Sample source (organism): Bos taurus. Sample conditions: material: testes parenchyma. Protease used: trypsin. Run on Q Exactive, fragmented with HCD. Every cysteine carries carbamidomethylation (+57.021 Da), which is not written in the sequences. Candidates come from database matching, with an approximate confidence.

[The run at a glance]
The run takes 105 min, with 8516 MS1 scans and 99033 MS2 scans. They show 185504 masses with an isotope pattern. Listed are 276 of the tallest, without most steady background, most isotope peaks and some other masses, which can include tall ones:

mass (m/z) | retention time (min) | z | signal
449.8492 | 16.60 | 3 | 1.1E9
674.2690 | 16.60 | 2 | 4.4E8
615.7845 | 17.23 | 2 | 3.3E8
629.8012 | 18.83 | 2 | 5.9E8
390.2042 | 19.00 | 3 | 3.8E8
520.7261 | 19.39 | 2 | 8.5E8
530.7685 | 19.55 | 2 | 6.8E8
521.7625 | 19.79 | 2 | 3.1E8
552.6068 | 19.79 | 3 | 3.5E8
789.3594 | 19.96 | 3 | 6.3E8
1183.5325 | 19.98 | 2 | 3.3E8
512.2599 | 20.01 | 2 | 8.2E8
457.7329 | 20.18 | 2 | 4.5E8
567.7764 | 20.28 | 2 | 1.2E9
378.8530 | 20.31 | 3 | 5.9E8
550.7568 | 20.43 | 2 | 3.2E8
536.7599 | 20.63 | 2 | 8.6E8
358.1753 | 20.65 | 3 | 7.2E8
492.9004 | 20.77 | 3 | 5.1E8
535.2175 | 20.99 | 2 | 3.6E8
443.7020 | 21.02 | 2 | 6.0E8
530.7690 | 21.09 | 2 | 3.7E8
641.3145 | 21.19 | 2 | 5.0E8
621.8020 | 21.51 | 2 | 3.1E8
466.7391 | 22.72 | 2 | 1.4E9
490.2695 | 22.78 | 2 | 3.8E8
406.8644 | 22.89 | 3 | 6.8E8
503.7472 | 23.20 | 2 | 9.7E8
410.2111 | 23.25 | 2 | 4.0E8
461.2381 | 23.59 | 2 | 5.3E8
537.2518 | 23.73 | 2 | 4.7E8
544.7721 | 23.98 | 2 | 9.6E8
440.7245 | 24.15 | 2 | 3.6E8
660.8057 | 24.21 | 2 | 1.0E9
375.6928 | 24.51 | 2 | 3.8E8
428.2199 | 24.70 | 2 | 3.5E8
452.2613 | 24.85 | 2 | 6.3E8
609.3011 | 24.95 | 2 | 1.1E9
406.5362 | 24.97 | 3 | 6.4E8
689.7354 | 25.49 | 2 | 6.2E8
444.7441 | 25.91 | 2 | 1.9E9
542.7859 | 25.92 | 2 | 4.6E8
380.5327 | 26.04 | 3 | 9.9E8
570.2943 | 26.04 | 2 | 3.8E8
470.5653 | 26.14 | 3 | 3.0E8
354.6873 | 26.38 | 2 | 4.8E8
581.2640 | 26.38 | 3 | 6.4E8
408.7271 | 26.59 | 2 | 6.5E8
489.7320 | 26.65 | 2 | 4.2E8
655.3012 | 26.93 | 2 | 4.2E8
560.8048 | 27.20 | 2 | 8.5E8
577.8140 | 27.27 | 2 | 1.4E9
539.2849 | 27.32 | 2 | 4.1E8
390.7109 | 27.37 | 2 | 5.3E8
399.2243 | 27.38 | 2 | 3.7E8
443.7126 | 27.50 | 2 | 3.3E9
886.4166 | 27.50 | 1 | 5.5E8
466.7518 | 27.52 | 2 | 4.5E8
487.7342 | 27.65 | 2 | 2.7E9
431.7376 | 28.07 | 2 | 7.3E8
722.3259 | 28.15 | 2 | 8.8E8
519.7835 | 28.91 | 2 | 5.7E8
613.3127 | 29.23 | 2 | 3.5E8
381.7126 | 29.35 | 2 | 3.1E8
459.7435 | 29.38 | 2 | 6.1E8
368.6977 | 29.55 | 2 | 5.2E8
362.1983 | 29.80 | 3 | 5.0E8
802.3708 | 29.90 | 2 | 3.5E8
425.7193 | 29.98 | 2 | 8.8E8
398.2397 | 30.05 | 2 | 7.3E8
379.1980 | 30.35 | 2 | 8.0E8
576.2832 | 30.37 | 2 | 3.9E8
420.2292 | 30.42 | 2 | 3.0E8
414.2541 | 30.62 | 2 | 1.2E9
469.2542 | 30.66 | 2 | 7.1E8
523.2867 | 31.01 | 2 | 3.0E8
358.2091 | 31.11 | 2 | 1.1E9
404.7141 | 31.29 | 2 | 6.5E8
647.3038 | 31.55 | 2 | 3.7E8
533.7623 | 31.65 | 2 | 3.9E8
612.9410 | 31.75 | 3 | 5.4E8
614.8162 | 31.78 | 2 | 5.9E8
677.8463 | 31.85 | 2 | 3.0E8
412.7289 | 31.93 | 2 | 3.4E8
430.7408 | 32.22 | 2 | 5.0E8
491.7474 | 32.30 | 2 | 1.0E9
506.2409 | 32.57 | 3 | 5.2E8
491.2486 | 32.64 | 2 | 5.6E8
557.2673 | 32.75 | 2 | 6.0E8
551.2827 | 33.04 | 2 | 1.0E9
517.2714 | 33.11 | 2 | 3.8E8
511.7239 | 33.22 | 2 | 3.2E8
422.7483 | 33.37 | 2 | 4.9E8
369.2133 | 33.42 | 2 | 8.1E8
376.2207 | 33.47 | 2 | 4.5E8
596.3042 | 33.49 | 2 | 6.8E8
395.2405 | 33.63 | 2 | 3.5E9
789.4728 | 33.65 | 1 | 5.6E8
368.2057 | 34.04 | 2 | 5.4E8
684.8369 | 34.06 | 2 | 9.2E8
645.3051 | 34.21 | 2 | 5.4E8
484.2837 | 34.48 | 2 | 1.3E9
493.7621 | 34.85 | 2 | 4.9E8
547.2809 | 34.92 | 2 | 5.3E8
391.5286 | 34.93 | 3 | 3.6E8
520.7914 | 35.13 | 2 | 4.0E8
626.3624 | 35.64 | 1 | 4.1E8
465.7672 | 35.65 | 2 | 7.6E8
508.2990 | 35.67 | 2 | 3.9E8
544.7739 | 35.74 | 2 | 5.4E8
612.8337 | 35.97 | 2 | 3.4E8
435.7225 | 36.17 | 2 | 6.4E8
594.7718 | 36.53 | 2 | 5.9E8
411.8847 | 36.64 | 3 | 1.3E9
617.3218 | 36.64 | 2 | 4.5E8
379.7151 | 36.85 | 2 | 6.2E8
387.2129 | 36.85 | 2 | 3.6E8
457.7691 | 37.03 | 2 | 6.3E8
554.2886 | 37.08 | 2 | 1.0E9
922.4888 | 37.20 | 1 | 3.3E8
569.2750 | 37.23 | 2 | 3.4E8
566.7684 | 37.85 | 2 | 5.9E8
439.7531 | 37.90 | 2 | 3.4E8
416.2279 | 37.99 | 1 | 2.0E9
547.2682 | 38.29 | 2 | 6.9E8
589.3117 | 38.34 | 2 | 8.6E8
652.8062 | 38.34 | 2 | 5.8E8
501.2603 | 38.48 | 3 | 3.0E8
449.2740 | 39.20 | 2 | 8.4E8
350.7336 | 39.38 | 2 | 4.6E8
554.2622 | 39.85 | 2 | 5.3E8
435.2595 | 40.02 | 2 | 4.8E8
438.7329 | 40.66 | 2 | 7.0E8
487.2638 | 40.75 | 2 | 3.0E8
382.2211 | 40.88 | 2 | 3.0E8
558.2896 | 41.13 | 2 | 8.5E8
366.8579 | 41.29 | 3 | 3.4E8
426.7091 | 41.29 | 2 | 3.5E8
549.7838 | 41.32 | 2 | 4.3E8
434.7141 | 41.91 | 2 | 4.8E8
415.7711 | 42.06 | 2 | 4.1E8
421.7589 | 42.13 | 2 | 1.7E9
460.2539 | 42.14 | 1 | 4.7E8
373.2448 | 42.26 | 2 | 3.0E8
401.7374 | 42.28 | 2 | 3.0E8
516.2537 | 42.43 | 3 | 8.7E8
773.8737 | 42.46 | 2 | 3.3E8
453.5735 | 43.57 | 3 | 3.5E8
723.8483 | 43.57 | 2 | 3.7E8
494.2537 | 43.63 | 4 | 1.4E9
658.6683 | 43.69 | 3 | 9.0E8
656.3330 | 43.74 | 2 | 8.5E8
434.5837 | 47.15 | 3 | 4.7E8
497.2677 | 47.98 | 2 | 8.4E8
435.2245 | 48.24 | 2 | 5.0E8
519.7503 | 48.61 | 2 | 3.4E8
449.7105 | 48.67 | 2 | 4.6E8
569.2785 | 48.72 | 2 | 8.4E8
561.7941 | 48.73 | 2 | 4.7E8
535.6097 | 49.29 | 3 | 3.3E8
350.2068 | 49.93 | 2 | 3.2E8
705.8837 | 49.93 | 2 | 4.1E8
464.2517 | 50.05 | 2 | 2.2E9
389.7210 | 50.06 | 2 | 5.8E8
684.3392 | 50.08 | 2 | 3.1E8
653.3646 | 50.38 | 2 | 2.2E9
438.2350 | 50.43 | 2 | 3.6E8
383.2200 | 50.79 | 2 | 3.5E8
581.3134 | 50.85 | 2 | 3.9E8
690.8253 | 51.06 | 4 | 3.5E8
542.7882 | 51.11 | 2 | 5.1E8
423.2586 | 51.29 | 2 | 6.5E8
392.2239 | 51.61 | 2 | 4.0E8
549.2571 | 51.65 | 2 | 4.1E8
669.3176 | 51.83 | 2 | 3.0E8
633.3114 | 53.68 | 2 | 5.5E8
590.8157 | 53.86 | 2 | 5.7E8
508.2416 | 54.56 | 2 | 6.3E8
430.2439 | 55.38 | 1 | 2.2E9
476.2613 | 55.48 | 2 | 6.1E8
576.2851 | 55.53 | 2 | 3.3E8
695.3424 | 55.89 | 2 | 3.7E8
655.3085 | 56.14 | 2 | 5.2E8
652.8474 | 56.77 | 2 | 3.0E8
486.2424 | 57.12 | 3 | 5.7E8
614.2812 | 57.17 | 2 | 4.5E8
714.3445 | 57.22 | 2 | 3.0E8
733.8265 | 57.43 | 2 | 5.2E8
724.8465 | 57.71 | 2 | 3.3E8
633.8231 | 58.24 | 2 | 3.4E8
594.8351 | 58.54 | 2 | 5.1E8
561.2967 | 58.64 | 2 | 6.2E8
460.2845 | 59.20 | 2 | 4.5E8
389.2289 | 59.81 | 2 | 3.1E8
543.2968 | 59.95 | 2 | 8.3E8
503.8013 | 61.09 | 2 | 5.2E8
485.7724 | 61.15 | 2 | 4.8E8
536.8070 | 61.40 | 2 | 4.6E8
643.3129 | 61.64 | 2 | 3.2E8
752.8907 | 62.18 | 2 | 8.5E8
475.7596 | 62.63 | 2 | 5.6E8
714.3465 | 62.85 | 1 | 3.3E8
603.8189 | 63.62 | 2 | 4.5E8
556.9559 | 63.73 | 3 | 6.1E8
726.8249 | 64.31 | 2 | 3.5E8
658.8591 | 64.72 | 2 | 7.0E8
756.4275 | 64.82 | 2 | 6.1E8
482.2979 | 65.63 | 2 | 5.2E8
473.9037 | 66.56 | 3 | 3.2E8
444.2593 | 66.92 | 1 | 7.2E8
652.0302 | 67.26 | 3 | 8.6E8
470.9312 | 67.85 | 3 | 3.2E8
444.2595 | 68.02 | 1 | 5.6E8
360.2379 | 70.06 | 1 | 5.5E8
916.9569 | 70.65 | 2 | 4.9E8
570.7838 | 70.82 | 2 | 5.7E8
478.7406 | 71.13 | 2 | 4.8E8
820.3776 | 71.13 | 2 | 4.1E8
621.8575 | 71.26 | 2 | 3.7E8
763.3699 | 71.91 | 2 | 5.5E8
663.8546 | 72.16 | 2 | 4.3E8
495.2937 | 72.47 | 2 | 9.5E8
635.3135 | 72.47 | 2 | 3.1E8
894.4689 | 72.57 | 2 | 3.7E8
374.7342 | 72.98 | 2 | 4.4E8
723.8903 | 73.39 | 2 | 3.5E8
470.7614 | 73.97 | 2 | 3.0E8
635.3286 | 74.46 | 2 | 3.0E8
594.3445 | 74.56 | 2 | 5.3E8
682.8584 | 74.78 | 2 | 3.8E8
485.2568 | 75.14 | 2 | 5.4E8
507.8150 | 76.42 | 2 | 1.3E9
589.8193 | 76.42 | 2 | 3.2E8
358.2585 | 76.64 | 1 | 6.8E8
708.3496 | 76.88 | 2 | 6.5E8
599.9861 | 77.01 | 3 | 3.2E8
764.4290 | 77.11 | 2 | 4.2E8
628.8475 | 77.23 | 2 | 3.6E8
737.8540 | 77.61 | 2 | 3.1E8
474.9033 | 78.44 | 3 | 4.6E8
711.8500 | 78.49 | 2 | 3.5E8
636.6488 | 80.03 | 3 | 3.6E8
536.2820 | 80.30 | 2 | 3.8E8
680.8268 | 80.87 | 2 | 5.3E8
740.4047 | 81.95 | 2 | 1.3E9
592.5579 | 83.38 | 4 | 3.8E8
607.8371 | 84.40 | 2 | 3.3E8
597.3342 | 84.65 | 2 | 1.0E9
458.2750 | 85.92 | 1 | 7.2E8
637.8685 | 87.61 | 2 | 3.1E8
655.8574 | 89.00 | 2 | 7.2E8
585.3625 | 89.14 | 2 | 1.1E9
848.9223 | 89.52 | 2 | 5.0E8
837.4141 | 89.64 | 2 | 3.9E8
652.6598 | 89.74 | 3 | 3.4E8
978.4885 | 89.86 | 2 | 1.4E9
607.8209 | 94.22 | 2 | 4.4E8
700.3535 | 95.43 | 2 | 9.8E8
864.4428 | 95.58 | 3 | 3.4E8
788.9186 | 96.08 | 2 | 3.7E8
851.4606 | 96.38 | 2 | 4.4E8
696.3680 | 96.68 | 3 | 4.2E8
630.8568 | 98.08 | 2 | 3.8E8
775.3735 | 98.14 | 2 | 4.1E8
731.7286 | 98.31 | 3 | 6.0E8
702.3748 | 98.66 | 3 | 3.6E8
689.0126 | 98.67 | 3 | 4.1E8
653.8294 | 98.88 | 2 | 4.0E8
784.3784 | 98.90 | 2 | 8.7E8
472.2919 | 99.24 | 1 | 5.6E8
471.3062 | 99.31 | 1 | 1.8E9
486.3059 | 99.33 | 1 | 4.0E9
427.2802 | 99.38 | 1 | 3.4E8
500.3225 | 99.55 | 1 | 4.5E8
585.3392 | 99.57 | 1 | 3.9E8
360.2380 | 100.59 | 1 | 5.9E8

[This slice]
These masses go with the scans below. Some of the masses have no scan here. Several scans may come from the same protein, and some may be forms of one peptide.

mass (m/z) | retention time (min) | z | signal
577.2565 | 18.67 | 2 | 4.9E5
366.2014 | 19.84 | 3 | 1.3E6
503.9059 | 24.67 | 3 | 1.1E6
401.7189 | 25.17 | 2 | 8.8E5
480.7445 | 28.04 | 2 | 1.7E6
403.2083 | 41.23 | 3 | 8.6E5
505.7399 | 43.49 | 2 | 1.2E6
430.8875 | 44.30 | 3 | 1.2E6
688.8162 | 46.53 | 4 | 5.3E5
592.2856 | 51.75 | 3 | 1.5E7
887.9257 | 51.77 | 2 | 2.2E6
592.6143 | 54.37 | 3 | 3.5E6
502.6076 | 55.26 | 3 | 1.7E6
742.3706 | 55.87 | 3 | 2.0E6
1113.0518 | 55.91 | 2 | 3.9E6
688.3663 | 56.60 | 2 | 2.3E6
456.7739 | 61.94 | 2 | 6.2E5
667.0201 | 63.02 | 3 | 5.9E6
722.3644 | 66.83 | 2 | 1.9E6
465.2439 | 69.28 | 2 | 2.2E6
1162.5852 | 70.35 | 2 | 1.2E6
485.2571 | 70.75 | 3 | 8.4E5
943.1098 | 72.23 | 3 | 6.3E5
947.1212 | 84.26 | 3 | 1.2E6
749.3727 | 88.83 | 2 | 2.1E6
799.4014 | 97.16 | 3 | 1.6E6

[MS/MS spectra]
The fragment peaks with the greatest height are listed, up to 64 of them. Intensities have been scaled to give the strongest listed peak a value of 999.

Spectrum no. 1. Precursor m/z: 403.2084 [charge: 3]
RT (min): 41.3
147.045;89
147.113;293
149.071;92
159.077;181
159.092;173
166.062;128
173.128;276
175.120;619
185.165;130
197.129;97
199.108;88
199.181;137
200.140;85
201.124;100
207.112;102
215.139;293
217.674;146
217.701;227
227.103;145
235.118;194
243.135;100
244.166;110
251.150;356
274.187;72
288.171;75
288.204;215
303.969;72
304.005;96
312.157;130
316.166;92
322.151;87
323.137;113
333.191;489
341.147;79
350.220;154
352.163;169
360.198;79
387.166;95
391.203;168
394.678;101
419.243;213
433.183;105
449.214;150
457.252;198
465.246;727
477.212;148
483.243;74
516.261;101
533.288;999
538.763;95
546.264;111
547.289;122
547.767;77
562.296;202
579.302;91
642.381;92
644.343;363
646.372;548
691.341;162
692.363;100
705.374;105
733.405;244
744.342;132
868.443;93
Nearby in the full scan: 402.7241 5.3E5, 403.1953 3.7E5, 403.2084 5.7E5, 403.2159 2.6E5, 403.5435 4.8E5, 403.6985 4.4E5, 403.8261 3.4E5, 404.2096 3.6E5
Proposed sequence: IESPHPVDWK 0.99
Protein: ATP-dependent DNA/RNA helicase DHX36 (DHX36, Q05B79)
Ion assignments: 333.191 (y2), 644.343 (y5), 215.139 (a2), 147.113 (y1), 159.092 (imm(W)), 391.203 (y6^2), 449.214 (HPVD internal), 312.157 (b3-H2O), 547.289 (y4), 546.264 (b5-H2O), 243.135 (b2), 538.763 (y9-H2O^2), 316.166 (y2-NH3), 322.151 (SPH internal), 547.767 (y9^2), 483.243 (y8^2)
Likely co-fragmented peptide: ASINMLR/2 at m/z 402.72, with 159.077 (b2), 175.120 (y1), 288.204 (y2), 419.243 (y3), 533.288 (y4), 646.372 (y5), 733.405 (y6)

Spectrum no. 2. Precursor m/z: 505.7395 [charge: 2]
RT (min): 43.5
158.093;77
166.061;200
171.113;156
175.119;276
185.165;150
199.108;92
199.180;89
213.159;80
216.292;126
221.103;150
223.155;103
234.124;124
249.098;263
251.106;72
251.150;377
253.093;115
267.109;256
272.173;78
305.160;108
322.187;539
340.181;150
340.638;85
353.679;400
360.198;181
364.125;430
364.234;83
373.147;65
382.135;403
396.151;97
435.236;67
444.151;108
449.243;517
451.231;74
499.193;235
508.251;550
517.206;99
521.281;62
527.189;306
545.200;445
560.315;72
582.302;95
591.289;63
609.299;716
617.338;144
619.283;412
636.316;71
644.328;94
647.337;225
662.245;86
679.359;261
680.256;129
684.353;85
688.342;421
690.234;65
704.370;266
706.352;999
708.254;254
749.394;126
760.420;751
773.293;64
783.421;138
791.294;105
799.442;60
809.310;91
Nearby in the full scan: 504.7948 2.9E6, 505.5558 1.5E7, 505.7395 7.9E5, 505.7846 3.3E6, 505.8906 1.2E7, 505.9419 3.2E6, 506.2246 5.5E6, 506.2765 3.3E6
Proposed sequence: CTLDQAFR 0.90
Protein: THO complex subunit 1 (THOC1, A0AAA9TKY6)
Ion assignments: 322.187 (y2), 619.283 (y5-NH3), 175.119 (y1), 749.394 (y6), 305.160 (y2-NH3), 158.093 (y1-NH3), 636.316 (y5), 521.281 (y4)
Likely co-fragmented peptide: EHDYYTPTGEFR/3 at m/z 505.56, with 267.109 (b2), 382.135 (b3), 451.231 (y3), 508.251 (y4), 545.200 (b4), 609.299 (y5), 706.352 (y6), 809.310 (b6)

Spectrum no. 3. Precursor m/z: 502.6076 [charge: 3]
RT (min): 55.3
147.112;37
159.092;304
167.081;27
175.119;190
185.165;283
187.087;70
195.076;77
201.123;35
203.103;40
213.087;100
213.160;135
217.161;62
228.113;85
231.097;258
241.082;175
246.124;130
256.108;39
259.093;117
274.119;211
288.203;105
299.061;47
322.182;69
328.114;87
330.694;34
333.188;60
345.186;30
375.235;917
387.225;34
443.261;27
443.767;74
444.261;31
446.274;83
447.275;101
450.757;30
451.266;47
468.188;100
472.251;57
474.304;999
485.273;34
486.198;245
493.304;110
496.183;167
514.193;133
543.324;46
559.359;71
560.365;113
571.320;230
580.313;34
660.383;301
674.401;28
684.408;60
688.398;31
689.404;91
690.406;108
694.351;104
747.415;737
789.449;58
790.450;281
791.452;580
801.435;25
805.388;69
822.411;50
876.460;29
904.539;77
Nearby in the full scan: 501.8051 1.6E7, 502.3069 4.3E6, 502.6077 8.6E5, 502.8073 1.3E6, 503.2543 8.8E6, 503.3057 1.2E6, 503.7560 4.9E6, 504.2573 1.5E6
Proposed sequence: SRDLVIQNEYLR 0.90
Protein: Lysosomal alpha-mannosidase (MAN2B1, Q29451)
Ion assignments: 571.320 (b5), 175.119 (y1), 288.203 (y2), 694.351 (y5), 228.113 (b4-NH3^2), 805.388 (y6-NH3), 684.408 (b6), 472.251 (b4), 822.411 (y6), 451.266 (y3), 543.324 (a5), 580.313 (y4)

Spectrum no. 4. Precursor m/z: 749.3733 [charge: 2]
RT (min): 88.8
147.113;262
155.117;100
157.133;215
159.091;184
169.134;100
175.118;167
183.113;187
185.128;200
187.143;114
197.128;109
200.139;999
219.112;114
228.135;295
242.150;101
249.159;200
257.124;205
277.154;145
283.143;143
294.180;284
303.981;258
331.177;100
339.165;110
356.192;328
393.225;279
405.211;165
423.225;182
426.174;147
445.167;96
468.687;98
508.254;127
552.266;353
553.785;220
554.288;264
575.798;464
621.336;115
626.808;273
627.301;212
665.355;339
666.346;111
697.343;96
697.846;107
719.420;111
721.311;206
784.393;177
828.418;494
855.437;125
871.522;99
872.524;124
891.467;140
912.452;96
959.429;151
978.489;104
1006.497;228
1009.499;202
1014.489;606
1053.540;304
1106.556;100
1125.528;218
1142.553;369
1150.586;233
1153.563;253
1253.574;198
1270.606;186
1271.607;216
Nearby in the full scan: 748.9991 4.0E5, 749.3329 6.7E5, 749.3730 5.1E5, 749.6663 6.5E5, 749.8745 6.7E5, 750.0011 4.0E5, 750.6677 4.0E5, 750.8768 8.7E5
Proposed sequence: NLQQWYIEEFK 0.99
Protein: Sigma intracellular receptor 2 (TMEM97, Q3MHW7)
Ion assignments: 200.139 (a2), 1014.489 (y7), 828.418 (y6), 1142.553 (y8), 552.266 (y4), 665.355 (y5), 356.192 (b3), 228.135 (b2), 294.180 (y2), 626.808 (y9-H2O^2), 147.113 (y1), 1125.528 (y8-NH3), 1271.607 (y9 M+1), 627.301 (y9-NH3^2), 257.124 (QQ internal), 1253.574 (y9-NH3), 1270.606 (y9), 159.091 (imm(W)), 423.225 (y3), 405.211 (y3-H2O), 277.154 (y2-NH3), 339.165 (b3-NH3), 242.150 (LQ internal)

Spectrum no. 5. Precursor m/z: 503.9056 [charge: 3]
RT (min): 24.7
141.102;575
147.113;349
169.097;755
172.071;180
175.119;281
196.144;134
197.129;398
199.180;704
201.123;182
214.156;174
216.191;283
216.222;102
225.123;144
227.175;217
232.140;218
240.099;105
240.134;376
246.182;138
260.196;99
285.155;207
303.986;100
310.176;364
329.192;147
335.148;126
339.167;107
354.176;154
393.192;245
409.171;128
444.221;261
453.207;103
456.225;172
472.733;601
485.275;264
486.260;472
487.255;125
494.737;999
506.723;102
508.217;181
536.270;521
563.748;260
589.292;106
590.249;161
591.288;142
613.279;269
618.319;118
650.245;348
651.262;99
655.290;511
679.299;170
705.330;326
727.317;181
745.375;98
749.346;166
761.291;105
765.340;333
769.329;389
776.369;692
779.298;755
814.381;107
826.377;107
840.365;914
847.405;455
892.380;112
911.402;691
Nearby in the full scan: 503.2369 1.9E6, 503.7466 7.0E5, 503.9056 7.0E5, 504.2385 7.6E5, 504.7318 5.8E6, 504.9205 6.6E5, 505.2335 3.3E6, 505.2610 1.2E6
Proposed sequence: NGLVNGEVHNEDGR 0.90
Protein: Transmembrane protein 106B (TMEM106B, Q3ZC25)
Ion assignments: 175.119 (y1), 613.279 (y11^2), 563.748 (y10^2), 232.140 (y2), 285.155 (b3), 727.317 (y6), 172.071 (b2), 590.249 (y5), 826.377 (y7), 506.723 (y9^2)

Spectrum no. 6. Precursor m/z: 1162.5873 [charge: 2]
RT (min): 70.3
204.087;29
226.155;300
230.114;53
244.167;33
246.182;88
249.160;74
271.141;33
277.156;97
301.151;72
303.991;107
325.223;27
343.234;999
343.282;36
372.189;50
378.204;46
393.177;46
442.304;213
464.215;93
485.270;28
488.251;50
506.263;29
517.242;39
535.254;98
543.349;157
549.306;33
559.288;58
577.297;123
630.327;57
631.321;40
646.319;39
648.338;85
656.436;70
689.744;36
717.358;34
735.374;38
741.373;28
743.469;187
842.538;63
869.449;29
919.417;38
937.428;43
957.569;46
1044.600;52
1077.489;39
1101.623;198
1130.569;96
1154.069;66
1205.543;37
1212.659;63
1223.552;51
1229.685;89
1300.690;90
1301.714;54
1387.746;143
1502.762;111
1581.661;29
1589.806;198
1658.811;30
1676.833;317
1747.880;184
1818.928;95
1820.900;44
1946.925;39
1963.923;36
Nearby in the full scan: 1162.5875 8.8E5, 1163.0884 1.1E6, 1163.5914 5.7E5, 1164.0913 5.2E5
Proposed sequence: IYTQAASSDSAQGSDVSLTVPKV 0.99
Protein: BOLA class I histocompatibility antigen, alpha chain BL3-7 (P13753)
Ion assignments: 343.234 (y3), 1676.833 (y17), 226.155 (PK internal), 442.304 (y4), 1589.806 (y16), 1101.623 (y11), 743.469 (y7), 1747.880 (y18), 543.349 (y5), 1387.746 (y14), 577.297 (b5), 1502.762 (y15), 277.156 (b2), 1818.928 (y19), 464.215 (YTQA internal), 1229.685 (y12), 246.182 (y2), 648.338 (b6), 249.160 (a2), 301.151 (TQA internal), 656.436 (y6), 1154.069 (p-NH3^2), 1212.659 (y12-NH3), 842.538 (y8), 559.288 (b5-H2O), 630.327 (b6-H2O), 230.114 (TQ internal), 1044.600 (y10), 1223.552 (b12), 488.251 (b4-H2O), 372.189 (TQAA internal), 378.204 (b3), 393.177 (YTQ internal), 957.569 (y9), 937.428 (b9), 1077.489 (b11-H2O), 919.417 (b9-H2O), 735.374 (b7), 1205.543 (b12-H2O), 1963.923 (b20-H2O), 717.358 (b7-H2O), 271.141 (QAA internal), 549.306 (a5), 1658.811 (y17-H2O), 506.263 (b4), 325.223 (y3-H2O)

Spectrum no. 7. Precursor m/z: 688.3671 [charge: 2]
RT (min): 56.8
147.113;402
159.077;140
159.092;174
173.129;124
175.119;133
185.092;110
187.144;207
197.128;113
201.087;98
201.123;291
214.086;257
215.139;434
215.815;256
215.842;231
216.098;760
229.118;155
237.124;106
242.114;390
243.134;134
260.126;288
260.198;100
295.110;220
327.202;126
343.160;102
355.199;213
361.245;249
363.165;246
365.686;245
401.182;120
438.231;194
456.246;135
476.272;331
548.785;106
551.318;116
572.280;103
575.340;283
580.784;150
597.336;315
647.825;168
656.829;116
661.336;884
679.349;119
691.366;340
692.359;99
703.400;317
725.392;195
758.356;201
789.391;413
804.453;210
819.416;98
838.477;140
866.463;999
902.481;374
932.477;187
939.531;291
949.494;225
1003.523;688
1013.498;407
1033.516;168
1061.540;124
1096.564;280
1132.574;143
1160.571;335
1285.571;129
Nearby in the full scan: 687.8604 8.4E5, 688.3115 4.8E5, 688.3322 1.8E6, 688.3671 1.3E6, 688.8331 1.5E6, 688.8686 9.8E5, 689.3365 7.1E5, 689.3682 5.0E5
Proposed sequence: SATITLQPM[+15.9949]EIR 0.75 or SATITLQP[+15.9949]MEIR 0.20
The peaks do not settle the modification site.
Protein: Lysosomal alpha-mannosidase (MAN2B1, Q29451)
Ion assignments (first sequence): 661.336 (y5), 1003.523 (y8), 789.391 (y6), 242.114 (b3-H2O), 902.481 (y7), 597.336 (y5-CH4SO), 939.531 (y8-CH4SO), 260.126 (b3), 355.199 (b4-H2O), 725.392 (y6-CH4SO), 159.077 (b2), 838.477 (y7-CH4SO), 456.246 (b5-H2O), 175.119 (y1)

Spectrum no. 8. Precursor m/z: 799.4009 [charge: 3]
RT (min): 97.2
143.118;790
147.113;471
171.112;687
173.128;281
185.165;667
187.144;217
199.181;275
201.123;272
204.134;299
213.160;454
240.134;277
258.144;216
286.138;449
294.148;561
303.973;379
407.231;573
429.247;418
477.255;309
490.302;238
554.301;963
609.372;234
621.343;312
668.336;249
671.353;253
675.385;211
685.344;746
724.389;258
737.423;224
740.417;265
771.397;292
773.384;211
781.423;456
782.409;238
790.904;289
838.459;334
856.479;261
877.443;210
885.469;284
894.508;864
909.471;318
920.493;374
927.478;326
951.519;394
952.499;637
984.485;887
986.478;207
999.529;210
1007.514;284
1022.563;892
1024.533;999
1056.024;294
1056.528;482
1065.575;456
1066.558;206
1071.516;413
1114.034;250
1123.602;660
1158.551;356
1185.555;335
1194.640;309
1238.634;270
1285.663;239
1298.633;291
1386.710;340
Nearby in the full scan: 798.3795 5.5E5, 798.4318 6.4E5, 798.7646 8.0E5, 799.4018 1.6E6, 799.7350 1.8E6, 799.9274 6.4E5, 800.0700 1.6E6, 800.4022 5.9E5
Proposed sequence: GLDPERIIGATDSSGELMFLM[+15.9949]K 0.99
Protein: CBX3 protein (CBX3, A6H7C4)
Ion assignments: 554.301 (y4), 1022.563 (b10), 984.485 (y8), 894.508 (b8), 143.118 (a2), 685.344 (y5), 171.112 (b2), 1123.602 (b11), 407.231 (y3), 294.148 (y2), 1056.528 (y19^2 M+1), 147.113 (y1), 781.423 (b7), 286.138 (b3), 1071.516 (y9), 951.519 (b9), 920.493 (y8-CH4SO), 1158.551 (y10), 927.478 (y7), 909.471 (y7-H2O), 621.343 (y5-CH4SO), 1056.024 (y19^2), 1007.514 (y18^2), 1238.634 (b12), 668.336 (b6), 490.302 (y4-CH4SO), 609.372 (PERII internal), 258.144 (a3), 986.478 (b19-H2O^2)
Likely co-fragmented peptide: VLTGYLNYMVQLGK/2 at m/z 799.93, with 204.134 (y2), 213.160 (b2), 675.385 (y6), 1065.575 (y9), 1285.663 (y11), 1386.710 (y12)

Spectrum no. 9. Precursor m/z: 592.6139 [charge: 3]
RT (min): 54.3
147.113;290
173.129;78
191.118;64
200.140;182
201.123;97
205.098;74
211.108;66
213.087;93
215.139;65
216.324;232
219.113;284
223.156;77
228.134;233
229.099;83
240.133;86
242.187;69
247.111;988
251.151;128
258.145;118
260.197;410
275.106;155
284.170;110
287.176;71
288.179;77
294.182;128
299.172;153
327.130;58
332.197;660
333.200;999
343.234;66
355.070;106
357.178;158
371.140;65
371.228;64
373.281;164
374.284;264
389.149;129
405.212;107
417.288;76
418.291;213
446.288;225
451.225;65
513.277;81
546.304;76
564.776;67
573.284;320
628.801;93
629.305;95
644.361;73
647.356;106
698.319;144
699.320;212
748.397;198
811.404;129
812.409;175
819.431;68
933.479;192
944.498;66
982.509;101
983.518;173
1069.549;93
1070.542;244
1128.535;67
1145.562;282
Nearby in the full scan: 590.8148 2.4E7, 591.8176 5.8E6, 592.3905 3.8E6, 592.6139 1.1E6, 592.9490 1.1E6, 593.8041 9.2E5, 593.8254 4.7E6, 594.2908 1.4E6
Proposed sequence: CIN[+0.9840]LEPDNATTYVHK 0.70 or something else 0.30
Protein: Mitochondrial import receptor subunit TOM70 (TOMM70, Q08E34), if the peptide is right
Ion assignments: 573.284 (y10^2), 147.113 (y1), 1145.562 (y10), 748.397 (y6), 933.479 (y8), 389.149 (b3), 284.170 (y2), 647.356 (y5), 629.305 (y11-H2O^2 M+1), 628.801 (y11-H2O^2), 546.304 (y4), 819.431 (y7), 1128.535 (y10-NH3), 564.776 (y10-NH3^2), 371.140 (b3-H2O)

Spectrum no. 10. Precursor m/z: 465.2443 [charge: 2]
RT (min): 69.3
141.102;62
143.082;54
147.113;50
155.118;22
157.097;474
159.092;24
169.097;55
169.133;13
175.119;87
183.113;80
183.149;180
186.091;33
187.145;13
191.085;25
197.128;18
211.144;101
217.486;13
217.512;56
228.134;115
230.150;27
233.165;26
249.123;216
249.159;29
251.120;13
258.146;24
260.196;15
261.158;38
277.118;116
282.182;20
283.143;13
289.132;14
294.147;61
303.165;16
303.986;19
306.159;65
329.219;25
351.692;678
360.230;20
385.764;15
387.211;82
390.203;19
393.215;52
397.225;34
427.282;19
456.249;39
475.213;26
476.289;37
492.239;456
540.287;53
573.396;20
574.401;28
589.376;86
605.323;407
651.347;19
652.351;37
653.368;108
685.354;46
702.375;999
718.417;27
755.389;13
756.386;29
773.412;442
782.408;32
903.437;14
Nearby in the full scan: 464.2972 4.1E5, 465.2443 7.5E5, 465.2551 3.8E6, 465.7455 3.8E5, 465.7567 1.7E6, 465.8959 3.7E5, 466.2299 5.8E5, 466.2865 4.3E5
Proposed sequence: FELFVM[+15.9949]K 0.90
Protein: Lysine--tRNA ligase (KARS1, F1MMK8)
Ion assignments: 249.123 (a2), 277.118 (b2), 653.368 (y5), 294.147 (y2), 540.287 (y4), 393.215 (y3), 147.113 (y1), 476.289 (y4-CH4SO), 782.408 (y6), 230.150 (y2-CH4SO), 718.417 (y6-CH4SO), 329.219 (y3-CH4SO), 390.203 (b3)

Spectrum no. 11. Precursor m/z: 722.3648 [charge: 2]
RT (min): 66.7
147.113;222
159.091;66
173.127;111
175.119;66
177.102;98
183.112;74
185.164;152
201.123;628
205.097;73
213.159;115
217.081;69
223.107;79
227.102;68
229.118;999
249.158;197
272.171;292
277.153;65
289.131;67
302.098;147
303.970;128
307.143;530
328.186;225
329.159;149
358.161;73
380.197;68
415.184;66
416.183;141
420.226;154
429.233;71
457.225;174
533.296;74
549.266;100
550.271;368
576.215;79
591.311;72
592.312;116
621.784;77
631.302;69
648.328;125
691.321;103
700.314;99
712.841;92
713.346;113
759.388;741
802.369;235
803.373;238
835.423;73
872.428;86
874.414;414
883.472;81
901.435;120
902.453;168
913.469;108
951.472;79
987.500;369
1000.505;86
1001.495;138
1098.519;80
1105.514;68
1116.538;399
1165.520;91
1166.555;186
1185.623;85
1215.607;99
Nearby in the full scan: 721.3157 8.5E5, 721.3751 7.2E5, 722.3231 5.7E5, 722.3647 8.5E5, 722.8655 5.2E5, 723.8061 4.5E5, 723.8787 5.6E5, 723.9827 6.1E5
Proposed sequence: DLVELDPEVEGTK 0.99
Protein: Golgi phosphoprotein 3-like (GOLPH3L, A6H7F6)
Ion assignments: 229.118 (b2), 759.388 (y7), 201.123 (a2), 874.414 (y8), 1116.538 (y10), 987.500 (y9), 328.186 (b3), 147.113 (y1), 457.225 (b4), 185.164 (LV-CO internal), 213.159 (LV internal), 1215.607 (y11), 533.296 (y5), 358.161 (ELD internal), 429.233 (a4), 227.102 (PE internal), 380.197 (y7^2), 415.184 (EVEG internal)

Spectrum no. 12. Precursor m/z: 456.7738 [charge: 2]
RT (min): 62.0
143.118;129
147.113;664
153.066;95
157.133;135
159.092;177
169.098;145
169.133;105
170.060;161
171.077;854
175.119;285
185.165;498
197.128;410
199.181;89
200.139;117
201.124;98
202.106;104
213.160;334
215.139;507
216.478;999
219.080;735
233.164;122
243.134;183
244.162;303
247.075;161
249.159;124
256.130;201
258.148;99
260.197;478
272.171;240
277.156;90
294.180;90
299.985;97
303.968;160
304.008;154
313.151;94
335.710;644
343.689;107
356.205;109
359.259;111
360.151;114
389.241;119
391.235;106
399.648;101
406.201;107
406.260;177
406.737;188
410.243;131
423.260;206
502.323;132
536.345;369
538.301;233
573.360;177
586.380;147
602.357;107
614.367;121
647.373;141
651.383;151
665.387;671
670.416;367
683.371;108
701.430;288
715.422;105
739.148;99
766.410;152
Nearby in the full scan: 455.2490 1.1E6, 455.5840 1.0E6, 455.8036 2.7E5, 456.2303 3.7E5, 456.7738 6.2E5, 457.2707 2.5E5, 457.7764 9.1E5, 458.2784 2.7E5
Proposed sequence: ELPAILEK 0.95
Protein: a variant or close relative of Inositol 1,4,5-trisphosphate-gated calcium channel ITPR2 (ITPR2, Q8WN96)
Ion assignments: 147.113 (y1), 335.710 (y6^2), 215.139 (a2), 670.416 (y6), 243.134 (b2), 573.360 (y5), 502.323 (y4), 389.241 (y3), 258.148 (y2-H2O)

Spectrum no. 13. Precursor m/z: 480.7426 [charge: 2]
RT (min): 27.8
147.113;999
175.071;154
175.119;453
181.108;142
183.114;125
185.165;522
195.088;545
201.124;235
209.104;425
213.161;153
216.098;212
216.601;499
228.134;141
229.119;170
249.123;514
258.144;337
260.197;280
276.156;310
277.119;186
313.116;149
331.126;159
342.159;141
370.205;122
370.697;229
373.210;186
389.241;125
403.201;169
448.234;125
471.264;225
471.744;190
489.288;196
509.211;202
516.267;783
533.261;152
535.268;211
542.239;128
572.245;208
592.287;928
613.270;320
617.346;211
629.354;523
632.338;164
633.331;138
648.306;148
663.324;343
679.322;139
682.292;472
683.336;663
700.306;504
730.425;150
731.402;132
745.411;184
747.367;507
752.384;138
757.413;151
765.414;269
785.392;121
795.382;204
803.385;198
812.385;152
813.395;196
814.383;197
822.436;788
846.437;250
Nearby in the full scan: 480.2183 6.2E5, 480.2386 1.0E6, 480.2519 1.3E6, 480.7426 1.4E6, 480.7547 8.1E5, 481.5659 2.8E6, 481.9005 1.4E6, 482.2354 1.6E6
Proposed sequence: HADTFLEK 0.90
Protein: Inositol 1,4,5-trisphosphate-gated calcium channel ITPR2 (ITPR2, Q8WN96)
Ion assignments: 147.113 (y1), 209.104 (b2), 258.144 (y2-H2O), 276.156 (y2), 572.245 (b5), 814.383 (b7), 471.744 (p-H2O^2), 181.108 (a2), 752.384 (y6), 389.241 (y3)
Likely co-fragmented peptide: LVVM[+15.9949]QPEK/2 at m/z 480.26, with 213.161 (b2), 373.210 (y3), 648.306 (y5), 747.367 (y6), 846.437 (y7)

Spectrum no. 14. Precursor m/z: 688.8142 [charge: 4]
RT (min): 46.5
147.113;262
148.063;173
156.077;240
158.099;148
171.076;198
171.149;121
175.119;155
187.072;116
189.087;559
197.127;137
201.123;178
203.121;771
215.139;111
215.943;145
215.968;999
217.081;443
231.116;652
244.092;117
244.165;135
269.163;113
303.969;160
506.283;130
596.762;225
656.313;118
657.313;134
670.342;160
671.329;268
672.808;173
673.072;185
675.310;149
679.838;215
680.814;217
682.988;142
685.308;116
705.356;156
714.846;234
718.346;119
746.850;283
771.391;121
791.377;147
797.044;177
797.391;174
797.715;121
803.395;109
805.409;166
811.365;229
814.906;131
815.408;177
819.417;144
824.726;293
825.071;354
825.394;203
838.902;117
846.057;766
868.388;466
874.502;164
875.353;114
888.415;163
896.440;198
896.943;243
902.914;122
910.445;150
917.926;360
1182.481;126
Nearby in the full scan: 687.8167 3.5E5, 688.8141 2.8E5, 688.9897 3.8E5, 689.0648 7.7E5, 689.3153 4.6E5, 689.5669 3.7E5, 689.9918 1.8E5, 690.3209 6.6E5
Proposed sequence: SEM[+15.9949]EM[+15.9949]AHLYSLCDAAHAQTEVAKK 0.90
Protein: Mitochondrial import receptor subunit TOM70 (TOMM70, Q08E34)
Ion assignments: 846.057 (y22^3), 189.087 (a2), 217.081 (b2), 147.113 (y1), 896.943 (y16^2 M+1), 714.846 (y13^2), 896.440 (y16^2), 815.408 (y15^2 M+1), 797.044 (y21^3), 874.502 (y8), 814.906 (y15^2), 506.283 (y9^2), 771.391 (y14^2)

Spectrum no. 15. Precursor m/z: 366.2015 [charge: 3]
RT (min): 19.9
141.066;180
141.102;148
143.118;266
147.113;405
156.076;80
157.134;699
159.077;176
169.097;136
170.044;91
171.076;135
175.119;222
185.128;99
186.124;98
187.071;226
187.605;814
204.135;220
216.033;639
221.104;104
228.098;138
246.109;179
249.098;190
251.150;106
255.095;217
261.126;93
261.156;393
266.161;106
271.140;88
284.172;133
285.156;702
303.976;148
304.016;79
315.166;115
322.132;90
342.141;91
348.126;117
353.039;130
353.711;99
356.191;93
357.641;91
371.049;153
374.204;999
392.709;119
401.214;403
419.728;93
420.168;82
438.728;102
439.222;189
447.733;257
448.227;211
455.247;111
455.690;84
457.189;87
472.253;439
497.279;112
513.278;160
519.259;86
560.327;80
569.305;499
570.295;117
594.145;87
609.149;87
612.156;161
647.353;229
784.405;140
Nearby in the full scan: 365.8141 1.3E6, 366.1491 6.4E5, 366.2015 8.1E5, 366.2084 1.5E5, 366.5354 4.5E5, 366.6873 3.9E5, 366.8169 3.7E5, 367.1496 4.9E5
Proposed sequence: ALQHSYLHK 0.99
Protein: Cyclin-dependent kinase 4 (CDK4, Q32KY4)
Ion assignments: 157.134 (a2), 147.113 (y1), 447.733 (y7-H2O^2), 647.353 (y5), 448.227 (y7-NH3^2), 513.278 (y8^2), 784.405 (y6), 284.172 (y2), 392.709 (y6^2), 266.161 (y2-H2O), 185.128 (b2), 519.259 (b5-H2O), 560.327 (y4)

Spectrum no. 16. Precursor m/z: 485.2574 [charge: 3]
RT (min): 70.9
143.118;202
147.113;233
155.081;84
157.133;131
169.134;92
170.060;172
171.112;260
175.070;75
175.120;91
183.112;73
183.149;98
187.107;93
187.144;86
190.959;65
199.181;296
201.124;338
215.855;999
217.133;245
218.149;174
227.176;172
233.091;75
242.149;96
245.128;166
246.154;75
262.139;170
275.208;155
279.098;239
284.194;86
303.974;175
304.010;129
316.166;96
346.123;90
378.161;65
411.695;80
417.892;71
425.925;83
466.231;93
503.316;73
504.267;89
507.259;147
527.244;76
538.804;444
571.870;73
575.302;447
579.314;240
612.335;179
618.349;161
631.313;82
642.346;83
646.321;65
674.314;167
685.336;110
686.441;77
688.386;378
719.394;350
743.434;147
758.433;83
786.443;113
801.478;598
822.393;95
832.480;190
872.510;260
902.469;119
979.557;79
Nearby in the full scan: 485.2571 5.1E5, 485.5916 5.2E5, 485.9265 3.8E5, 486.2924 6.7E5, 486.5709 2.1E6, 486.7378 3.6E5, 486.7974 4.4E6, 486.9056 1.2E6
Proposed sequence: YDVPFITDEVKK 0.99
Protein: Microsomal triglyceride transfer protein large subunit (MTTP, P55156)
Ion assignments: 538.804 (y9^2), 719.394 (y6), 279.098 (b2), 147.113 (y1), 832.480 (y7), 618.349 (y5), 275.208 (y2), 979.557 (y8), 503.316 (y4), 378.161 (b3)

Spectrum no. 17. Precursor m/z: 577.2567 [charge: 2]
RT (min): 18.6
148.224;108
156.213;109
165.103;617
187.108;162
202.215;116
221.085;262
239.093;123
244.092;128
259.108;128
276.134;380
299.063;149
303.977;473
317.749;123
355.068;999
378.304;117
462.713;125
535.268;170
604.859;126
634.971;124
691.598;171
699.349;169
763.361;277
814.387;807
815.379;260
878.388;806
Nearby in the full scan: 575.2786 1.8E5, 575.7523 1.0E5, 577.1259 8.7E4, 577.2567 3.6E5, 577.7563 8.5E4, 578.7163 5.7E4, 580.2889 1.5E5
Proposed sequence: FQDGGNNVM[+15.9949]R 0.90
Protein: Inositol 1,4,5-trisphosphate-gated calcium channel ITPR2 (ITPR2, Q8WN96)
Ion assignments: 878.388 (y8), 276.134 (b2), 763.361 (y7), 535.268 (y4), 699.349 (y7-CH4SO), 259.108 (b2-NH3)

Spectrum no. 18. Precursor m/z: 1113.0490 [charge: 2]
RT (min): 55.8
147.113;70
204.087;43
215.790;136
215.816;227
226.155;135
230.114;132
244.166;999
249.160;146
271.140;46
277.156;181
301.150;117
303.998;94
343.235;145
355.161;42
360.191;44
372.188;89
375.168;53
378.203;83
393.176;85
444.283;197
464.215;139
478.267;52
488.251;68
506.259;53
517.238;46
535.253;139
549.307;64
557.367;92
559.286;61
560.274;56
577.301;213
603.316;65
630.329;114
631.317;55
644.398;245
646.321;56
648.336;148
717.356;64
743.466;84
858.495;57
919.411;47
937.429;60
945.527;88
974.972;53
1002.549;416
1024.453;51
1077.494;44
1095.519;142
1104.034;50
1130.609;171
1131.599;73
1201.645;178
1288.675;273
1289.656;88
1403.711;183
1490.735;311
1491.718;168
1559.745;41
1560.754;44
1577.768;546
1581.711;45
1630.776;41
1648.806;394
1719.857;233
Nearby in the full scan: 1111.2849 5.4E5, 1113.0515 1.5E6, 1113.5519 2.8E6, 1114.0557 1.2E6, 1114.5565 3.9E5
Against scan 6, the neutral mass is about 99.08 Da lighter. Recurring here: scan 6's b2, b3, b4, b5, b6 and b9. Shifted by that mass: scan 6's y4 to 343.235 (y3 here), y5 to 444.283 (y4 here), y6 to 557.367 (y5 here), y7 to 644.398 (y6 here), y8 to 743.466 (y7 here).
Proposed sequence: IYTQAASSDSAQGSDVSLTVPK 0.99
Protein: BOLA class I histocompatibility antigen, alpha chain BL3-7 (P13753)
Ion assignments: 244.166 (y2), 1577.768 (y16), 1002.549 (y10), 1648.806 (y17), 1490.735 (y15), 1288.675 (y13), 644.398 (y6), 1719.857 (y18), 577.301 (b5), 444.283 (y4), 1403.711 (y14), 277.156 (b2), 1201.645 (y12), 1130.609 (y11), 648.336 (b6), 249.160 (a2), 343.235 (y3), 464.215 (YTQA internal), 226.155 (y2-H2O), 230.114 (TQ internal), 301.150 (TQA internal), 630.329 (b6-H2O), 557.367 (y5), 372.188 (TQAA internal), 945.527 (y9), 393.176 (YTQ internal), 743.466 (y7), 378.203 (b3), 147.113 (y1), 488.251 (b4-H2O), 549.307 (a5), 717.356 (b7-H2O), 559.286 (b5-H2O), 937.429 (b9), 858.495 (y8), 560.274 (b5-NH3), 974.972 (y20^2), 375.168 (YTQ-H2O internal), 506.259 (b4), 478.267 (a4), 1024.453 (b10), 919.411 (b9-H2O), 271.140 (QAA internal), 1581.711 (b16), 360.191 (b3-H2O), 1077.494 (b11-H2O), 1560.754 (y16-NH3), 1559.745 (y16-H2O)

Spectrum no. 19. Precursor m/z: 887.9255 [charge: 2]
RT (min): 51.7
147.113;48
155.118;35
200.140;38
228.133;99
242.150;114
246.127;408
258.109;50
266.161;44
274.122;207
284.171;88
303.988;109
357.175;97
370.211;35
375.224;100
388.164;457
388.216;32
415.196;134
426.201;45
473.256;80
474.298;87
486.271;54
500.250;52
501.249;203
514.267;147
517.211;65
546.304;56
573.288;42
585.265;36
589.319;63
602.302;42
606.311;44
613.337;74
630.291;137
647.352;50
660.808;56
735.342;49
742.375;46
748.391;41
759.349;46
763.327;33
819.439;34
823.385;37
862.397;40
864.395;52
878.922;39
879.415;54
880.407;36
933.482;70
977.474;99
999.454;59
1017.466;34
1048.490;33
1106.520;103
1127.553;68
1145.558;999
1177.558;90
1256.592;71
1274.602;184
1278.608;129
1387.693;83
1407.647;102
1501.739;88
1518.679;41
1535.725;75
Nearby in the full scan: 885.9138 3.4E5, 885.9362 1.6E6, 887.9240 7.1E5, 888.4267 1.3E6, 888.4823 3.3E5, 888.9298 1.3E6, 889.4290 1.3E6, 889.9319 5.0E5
Proposed sequence: CINLEPDNATTYVHK 0.99
Protein: Mitochondrial import receptor subunit TOM70 (TOMM70, Q08E34)
Ion assignments: 1145.558 (y10), 388.164 (b3), 246.127 (a2), 274.122 (b2), 501.249 (b4), 1274.602 (y11), 630.291 (b5), 228.133 (IN internal), 357.175 (NLE internal), 1501.739 (y13), 284.171 (y2), 1387.693 (y12), 473.256 (a4), 1256.592 (y11-H2O), 933.482 (y8), 1127.553 (y10-H2O), 546.304 (y4), 879.415 (p-NH3^2), 647.352 (y5), 147.113 (y1), 742.375 (y13-H2O^2), 266.161 (y2-H2O), 573.288 (y10^2), 748.391 (y6), 878.922 (p-H2O^2), 200.140 (IN-CO internal), 819.439 (y7), 1048.490 (y9)

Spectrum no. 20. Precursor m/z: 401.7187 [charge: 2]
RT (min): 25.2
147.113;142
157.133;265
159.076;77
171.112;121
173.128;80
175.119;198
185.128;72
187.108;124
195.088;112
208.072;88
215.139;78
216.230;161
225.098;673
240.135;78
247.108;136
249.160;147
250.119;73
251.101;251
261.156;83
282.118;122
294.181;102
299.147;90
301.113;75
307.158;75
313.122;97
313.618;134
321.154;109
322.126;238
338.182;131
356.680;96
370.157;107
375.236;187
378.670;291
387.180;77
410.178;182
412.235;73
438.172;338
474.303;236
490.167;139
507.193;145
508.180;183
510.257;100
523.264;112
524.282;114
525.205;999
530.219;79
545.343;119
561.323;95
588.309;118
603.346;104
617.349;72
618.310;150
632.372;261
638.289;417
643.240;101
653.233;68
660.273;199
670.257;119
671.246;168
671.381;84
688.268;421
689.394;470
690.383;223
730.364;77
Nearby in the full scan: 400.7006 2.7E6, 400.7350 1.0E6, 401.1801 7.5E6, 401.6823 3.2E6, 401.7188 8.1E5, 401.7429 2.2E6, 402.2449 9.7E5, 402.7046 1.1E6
Proposed sequence: not identified

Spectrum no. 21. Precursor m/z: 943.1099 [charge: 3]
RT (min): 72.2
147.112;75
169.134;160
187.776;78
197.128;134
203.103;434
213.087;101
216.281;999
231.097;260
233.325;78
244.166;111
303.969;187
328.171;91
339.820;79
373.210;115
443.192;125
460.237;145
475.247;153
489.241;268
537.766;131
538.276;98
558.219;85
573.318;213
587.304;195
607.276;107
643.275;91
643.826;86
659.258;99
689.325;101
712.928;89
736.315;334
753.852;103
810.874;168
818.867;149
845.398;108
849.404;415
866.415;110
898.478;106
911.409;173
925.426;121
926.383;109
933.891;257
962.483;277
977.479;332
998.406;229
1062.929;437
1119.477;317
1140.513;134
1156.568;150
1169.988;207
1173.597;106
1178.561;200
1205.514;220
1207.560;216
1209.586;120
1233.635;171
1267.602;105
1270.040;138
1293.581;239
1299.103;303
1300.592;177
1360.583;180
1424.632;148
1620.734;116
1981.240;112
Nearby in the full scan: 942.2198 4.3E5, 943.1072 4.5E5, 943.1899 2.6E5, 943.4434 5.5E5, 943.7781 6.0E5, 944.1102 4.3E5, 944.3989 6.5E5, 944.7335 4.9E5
Proposed sequence: TEPGTATNHQGLPVMDSEILEM[+15.9949]SPEK 0.90
Protein: UBX domain-containing protein 7 (UBXN7, F1MUA8)
Ion assignments: 203.103 (a2), 849.404 (y7), 736.315 (y6), 1299.103 (y24^2), 962.483 (y8), 231.097 (b2), 1293.581 (y11), 1207.560 (b12), 1178.561 (y10), 810.874 (y14^2), 1424.632 (y12), 460.237 (y4), 443.192 (PVMD internal), 1620.734 (y14), 373.210 (y3), 866.415 (y24^3), 607.276 (y5), 1267.602 (b24-H2O^2), 753.852 (y13-NH3^2), 213.087 (b2-H2O), 147.112 (y1)

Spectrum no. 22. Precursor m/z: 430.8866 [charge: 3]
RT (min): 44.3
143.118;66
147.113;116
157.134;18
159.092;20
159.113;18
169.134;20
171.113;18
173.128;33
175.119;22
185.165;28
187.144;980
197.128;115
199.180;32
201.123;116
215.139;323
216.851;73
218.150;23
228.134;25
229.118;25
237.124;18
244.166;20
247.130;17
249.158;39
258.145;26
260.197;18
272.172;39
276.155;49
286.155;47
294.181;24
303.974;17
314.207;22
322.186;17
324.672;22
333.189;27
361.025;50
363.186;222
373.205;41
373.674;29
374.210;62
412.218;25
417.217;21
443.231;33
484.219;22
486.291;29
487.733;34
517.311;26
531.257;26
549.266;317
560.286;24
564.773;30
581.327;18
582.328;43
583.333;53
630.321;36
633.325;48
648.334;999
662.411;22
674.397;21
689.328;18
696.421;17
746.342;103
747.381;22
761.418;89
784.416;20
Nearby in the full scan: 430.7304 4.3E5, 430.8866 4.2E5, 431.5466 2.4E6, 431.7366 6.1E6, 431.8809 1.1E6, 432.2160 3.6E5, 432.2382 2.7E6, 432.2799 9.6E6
Proposed sequence: EIYTSNHIWK 0.90
Protein: Inositol 1,4,5-trisphosphate-gated calcium channel ITPR2 (ITPR2, Q8WN96)
Ion assignments: 215.139 (a2), 147.113 (y1), 583.333 (y4), 443.231 (y7^2), 333.189 (y2), 159.092 (imm(W))

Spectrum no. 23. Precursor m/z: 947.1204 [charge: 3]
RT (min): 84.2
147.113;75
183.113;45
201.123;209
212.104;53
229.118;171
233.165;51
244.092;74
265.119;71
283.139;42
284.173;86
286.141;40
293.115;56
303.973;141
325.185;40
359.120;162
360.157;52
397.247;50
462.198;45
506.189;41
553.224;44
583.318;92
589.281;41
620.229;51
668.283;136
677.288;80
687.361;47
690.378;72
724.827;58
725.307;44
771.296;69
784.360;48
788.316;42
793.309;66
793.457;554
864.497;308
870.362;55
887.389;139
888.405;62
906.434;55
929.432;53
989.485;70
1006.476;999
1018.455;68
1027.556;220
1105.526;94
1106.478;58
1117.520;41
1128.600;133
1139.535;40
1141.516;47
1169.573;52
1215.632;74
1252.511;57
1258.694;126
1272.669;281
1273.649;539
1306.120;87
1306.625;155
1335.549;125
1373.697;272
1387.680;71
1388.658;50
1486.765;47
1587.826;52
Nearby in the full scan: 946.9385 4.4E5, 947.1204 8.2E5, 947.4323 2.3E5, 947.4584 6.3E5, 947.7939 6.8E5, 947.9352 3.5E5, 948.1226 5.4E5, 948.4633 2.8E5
Proposed sequence: VEGDTCSLNEFTITGSTYAPIGEIHK 0.99
Protein: Calcium-transporting ATPase (ATP2A2, A0AAA9T933)
Ion assignments: 793.457 (y7), 864.497 (y8), 1272.669 (y12), 1373.697 (y13), 1027.556 (y9), 201.123 (a2), 229.118 (b2), 1306.625 (y24^2 M+1), 1128.600 (y10), 1335.549 (b12-H2O), 583.318 (y5), 1306.120 (y24^2), 284.173 (y2), 147.113 (y1), 1215.632 (y11), 265.119 (TY internal), 989.485 (y18^2), 1252.511 (b11), 1169.573 (y21^2), 1587.826 (y15), 1486.765 (y14), 687.361 (y13^2), 462.198 (TCSL internal), 286.141 (b3)
Likely co-fragmented peptide: DQDFNPAVPLAENFCR/2 at m/z 946.93, with 244.092 (b2), 359.120 (b3), 506.189 (b4), 620.229 (b5), 725.307 (y5), 788.316 (b7), 887.389 (b8), 1006.476 (y8), 1387.680 (y12)

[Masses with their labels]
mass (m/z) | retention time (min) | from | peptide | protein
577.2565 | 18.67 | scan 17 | FQDGGNNVM[+15.9949]R | ITPR2
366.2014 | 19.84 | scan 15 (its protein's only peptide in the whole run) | ALQHSYLHK | CDK4 (rests on one peptide)
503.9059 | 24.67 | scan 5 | NGLVNGEVHNEDGR | TMEM106B
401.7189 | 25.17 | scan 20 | unassigned | -
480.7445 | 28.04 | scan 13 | HADTFLEK | ITPR2
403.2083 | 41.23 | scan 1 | IESPHPVDWK | DHX36
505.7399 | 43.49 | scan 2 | CTLDQAFR | THOC1
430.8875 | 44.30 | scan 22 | EIYTSNHIWK | ITPR2
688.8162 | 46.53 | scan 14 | SEM[+15.9949]EM[+15.9949]AHLYSLCDAAHAQTEVAKK | TOMM70
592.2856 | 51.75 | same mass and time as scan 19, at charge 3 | CINLEPDNATTYVHK | TOMM70
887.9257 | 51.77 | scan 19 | CINLEPDNATTYVHK | TOMM70
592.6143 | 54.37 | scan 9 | CIN[+0.9840]LEPDNATTYVHK (uncertain) | TOMM70, if the peptide is right
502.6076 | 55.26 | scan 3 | SRDLVIQNEYLR | MAN2B1
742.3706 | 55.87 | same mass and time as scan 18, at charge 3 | IYTQAASSDSAQGSDVSLTVPK | BOLA class I histocompatibility antigen, alpha chain BL3-7 (P13753)
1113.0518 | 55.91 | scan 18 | IYTQAASSDSAQGSDVSLTVPK | BOLA class I histocompatibility antigen, alpha chain BL3-7 (P13753)
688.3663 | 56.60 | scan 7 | SATITLQPM[+15.9949]EIR (site uncertain) | MAN2B1
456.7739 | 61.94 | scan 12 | ELPAILEK | a variant or close relative of ITPR2
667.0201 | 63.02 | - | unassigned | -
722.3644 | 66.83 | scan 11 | DLVELDPEVEGTK | GOLPH3L
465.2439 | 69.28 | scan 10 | FELFVM[+15.9949]K | KARS1
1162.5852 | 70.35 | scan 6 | IYTQAASSDSAQGSDVSLTVPKV | BOLA class I histocompatibility antigen, alpha chain BL3-7 (P13753)
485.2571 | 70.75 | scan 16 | YDVPFITDEVKK | MTTP
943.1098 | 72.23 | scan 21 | TEPGTATNHQGLPVMDSEILEM[+15.9949]SPEK | UBXN7
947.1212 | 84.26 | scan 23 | VEGDTCSLNEFTITGSTYAPIGEIHK | ATP2A2
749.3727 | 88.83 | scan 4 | NLQQWYIEEFK | TMEM97
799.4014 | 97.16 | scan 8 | GLDPERIIGATDSSGELMFLM[+15.9949]K | CBX3

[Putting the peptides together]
- Scans 3 and 7: 2 peptides of Lysosomal alpha-mannosidase (MAN2B1, Q29451). These scans cover residues 591-602 and 976-987 of its 999 residues.
- Scans 6 and 18: 2 peptides of BOLA class I histocompatibility antigen, alpha chain BL3-7 (P13753). These scans cover residues 342-364 of its 364 residues.
- Scans 12, 13, 17 and 22: 4 peptides of Inositol 1,4,5-trisphosphate-gated calcium channel ITPR2 (ITPR2, Q8WN96) or of its close relatives.
- Scans 14 and 19: 2 peptides of Mitochondrial import receptor subunit TOM70 (TOMM70, Q08E34). These scans cover residues 503-517 and 578-601 of its 609 residues. Scan 9 may belong here too.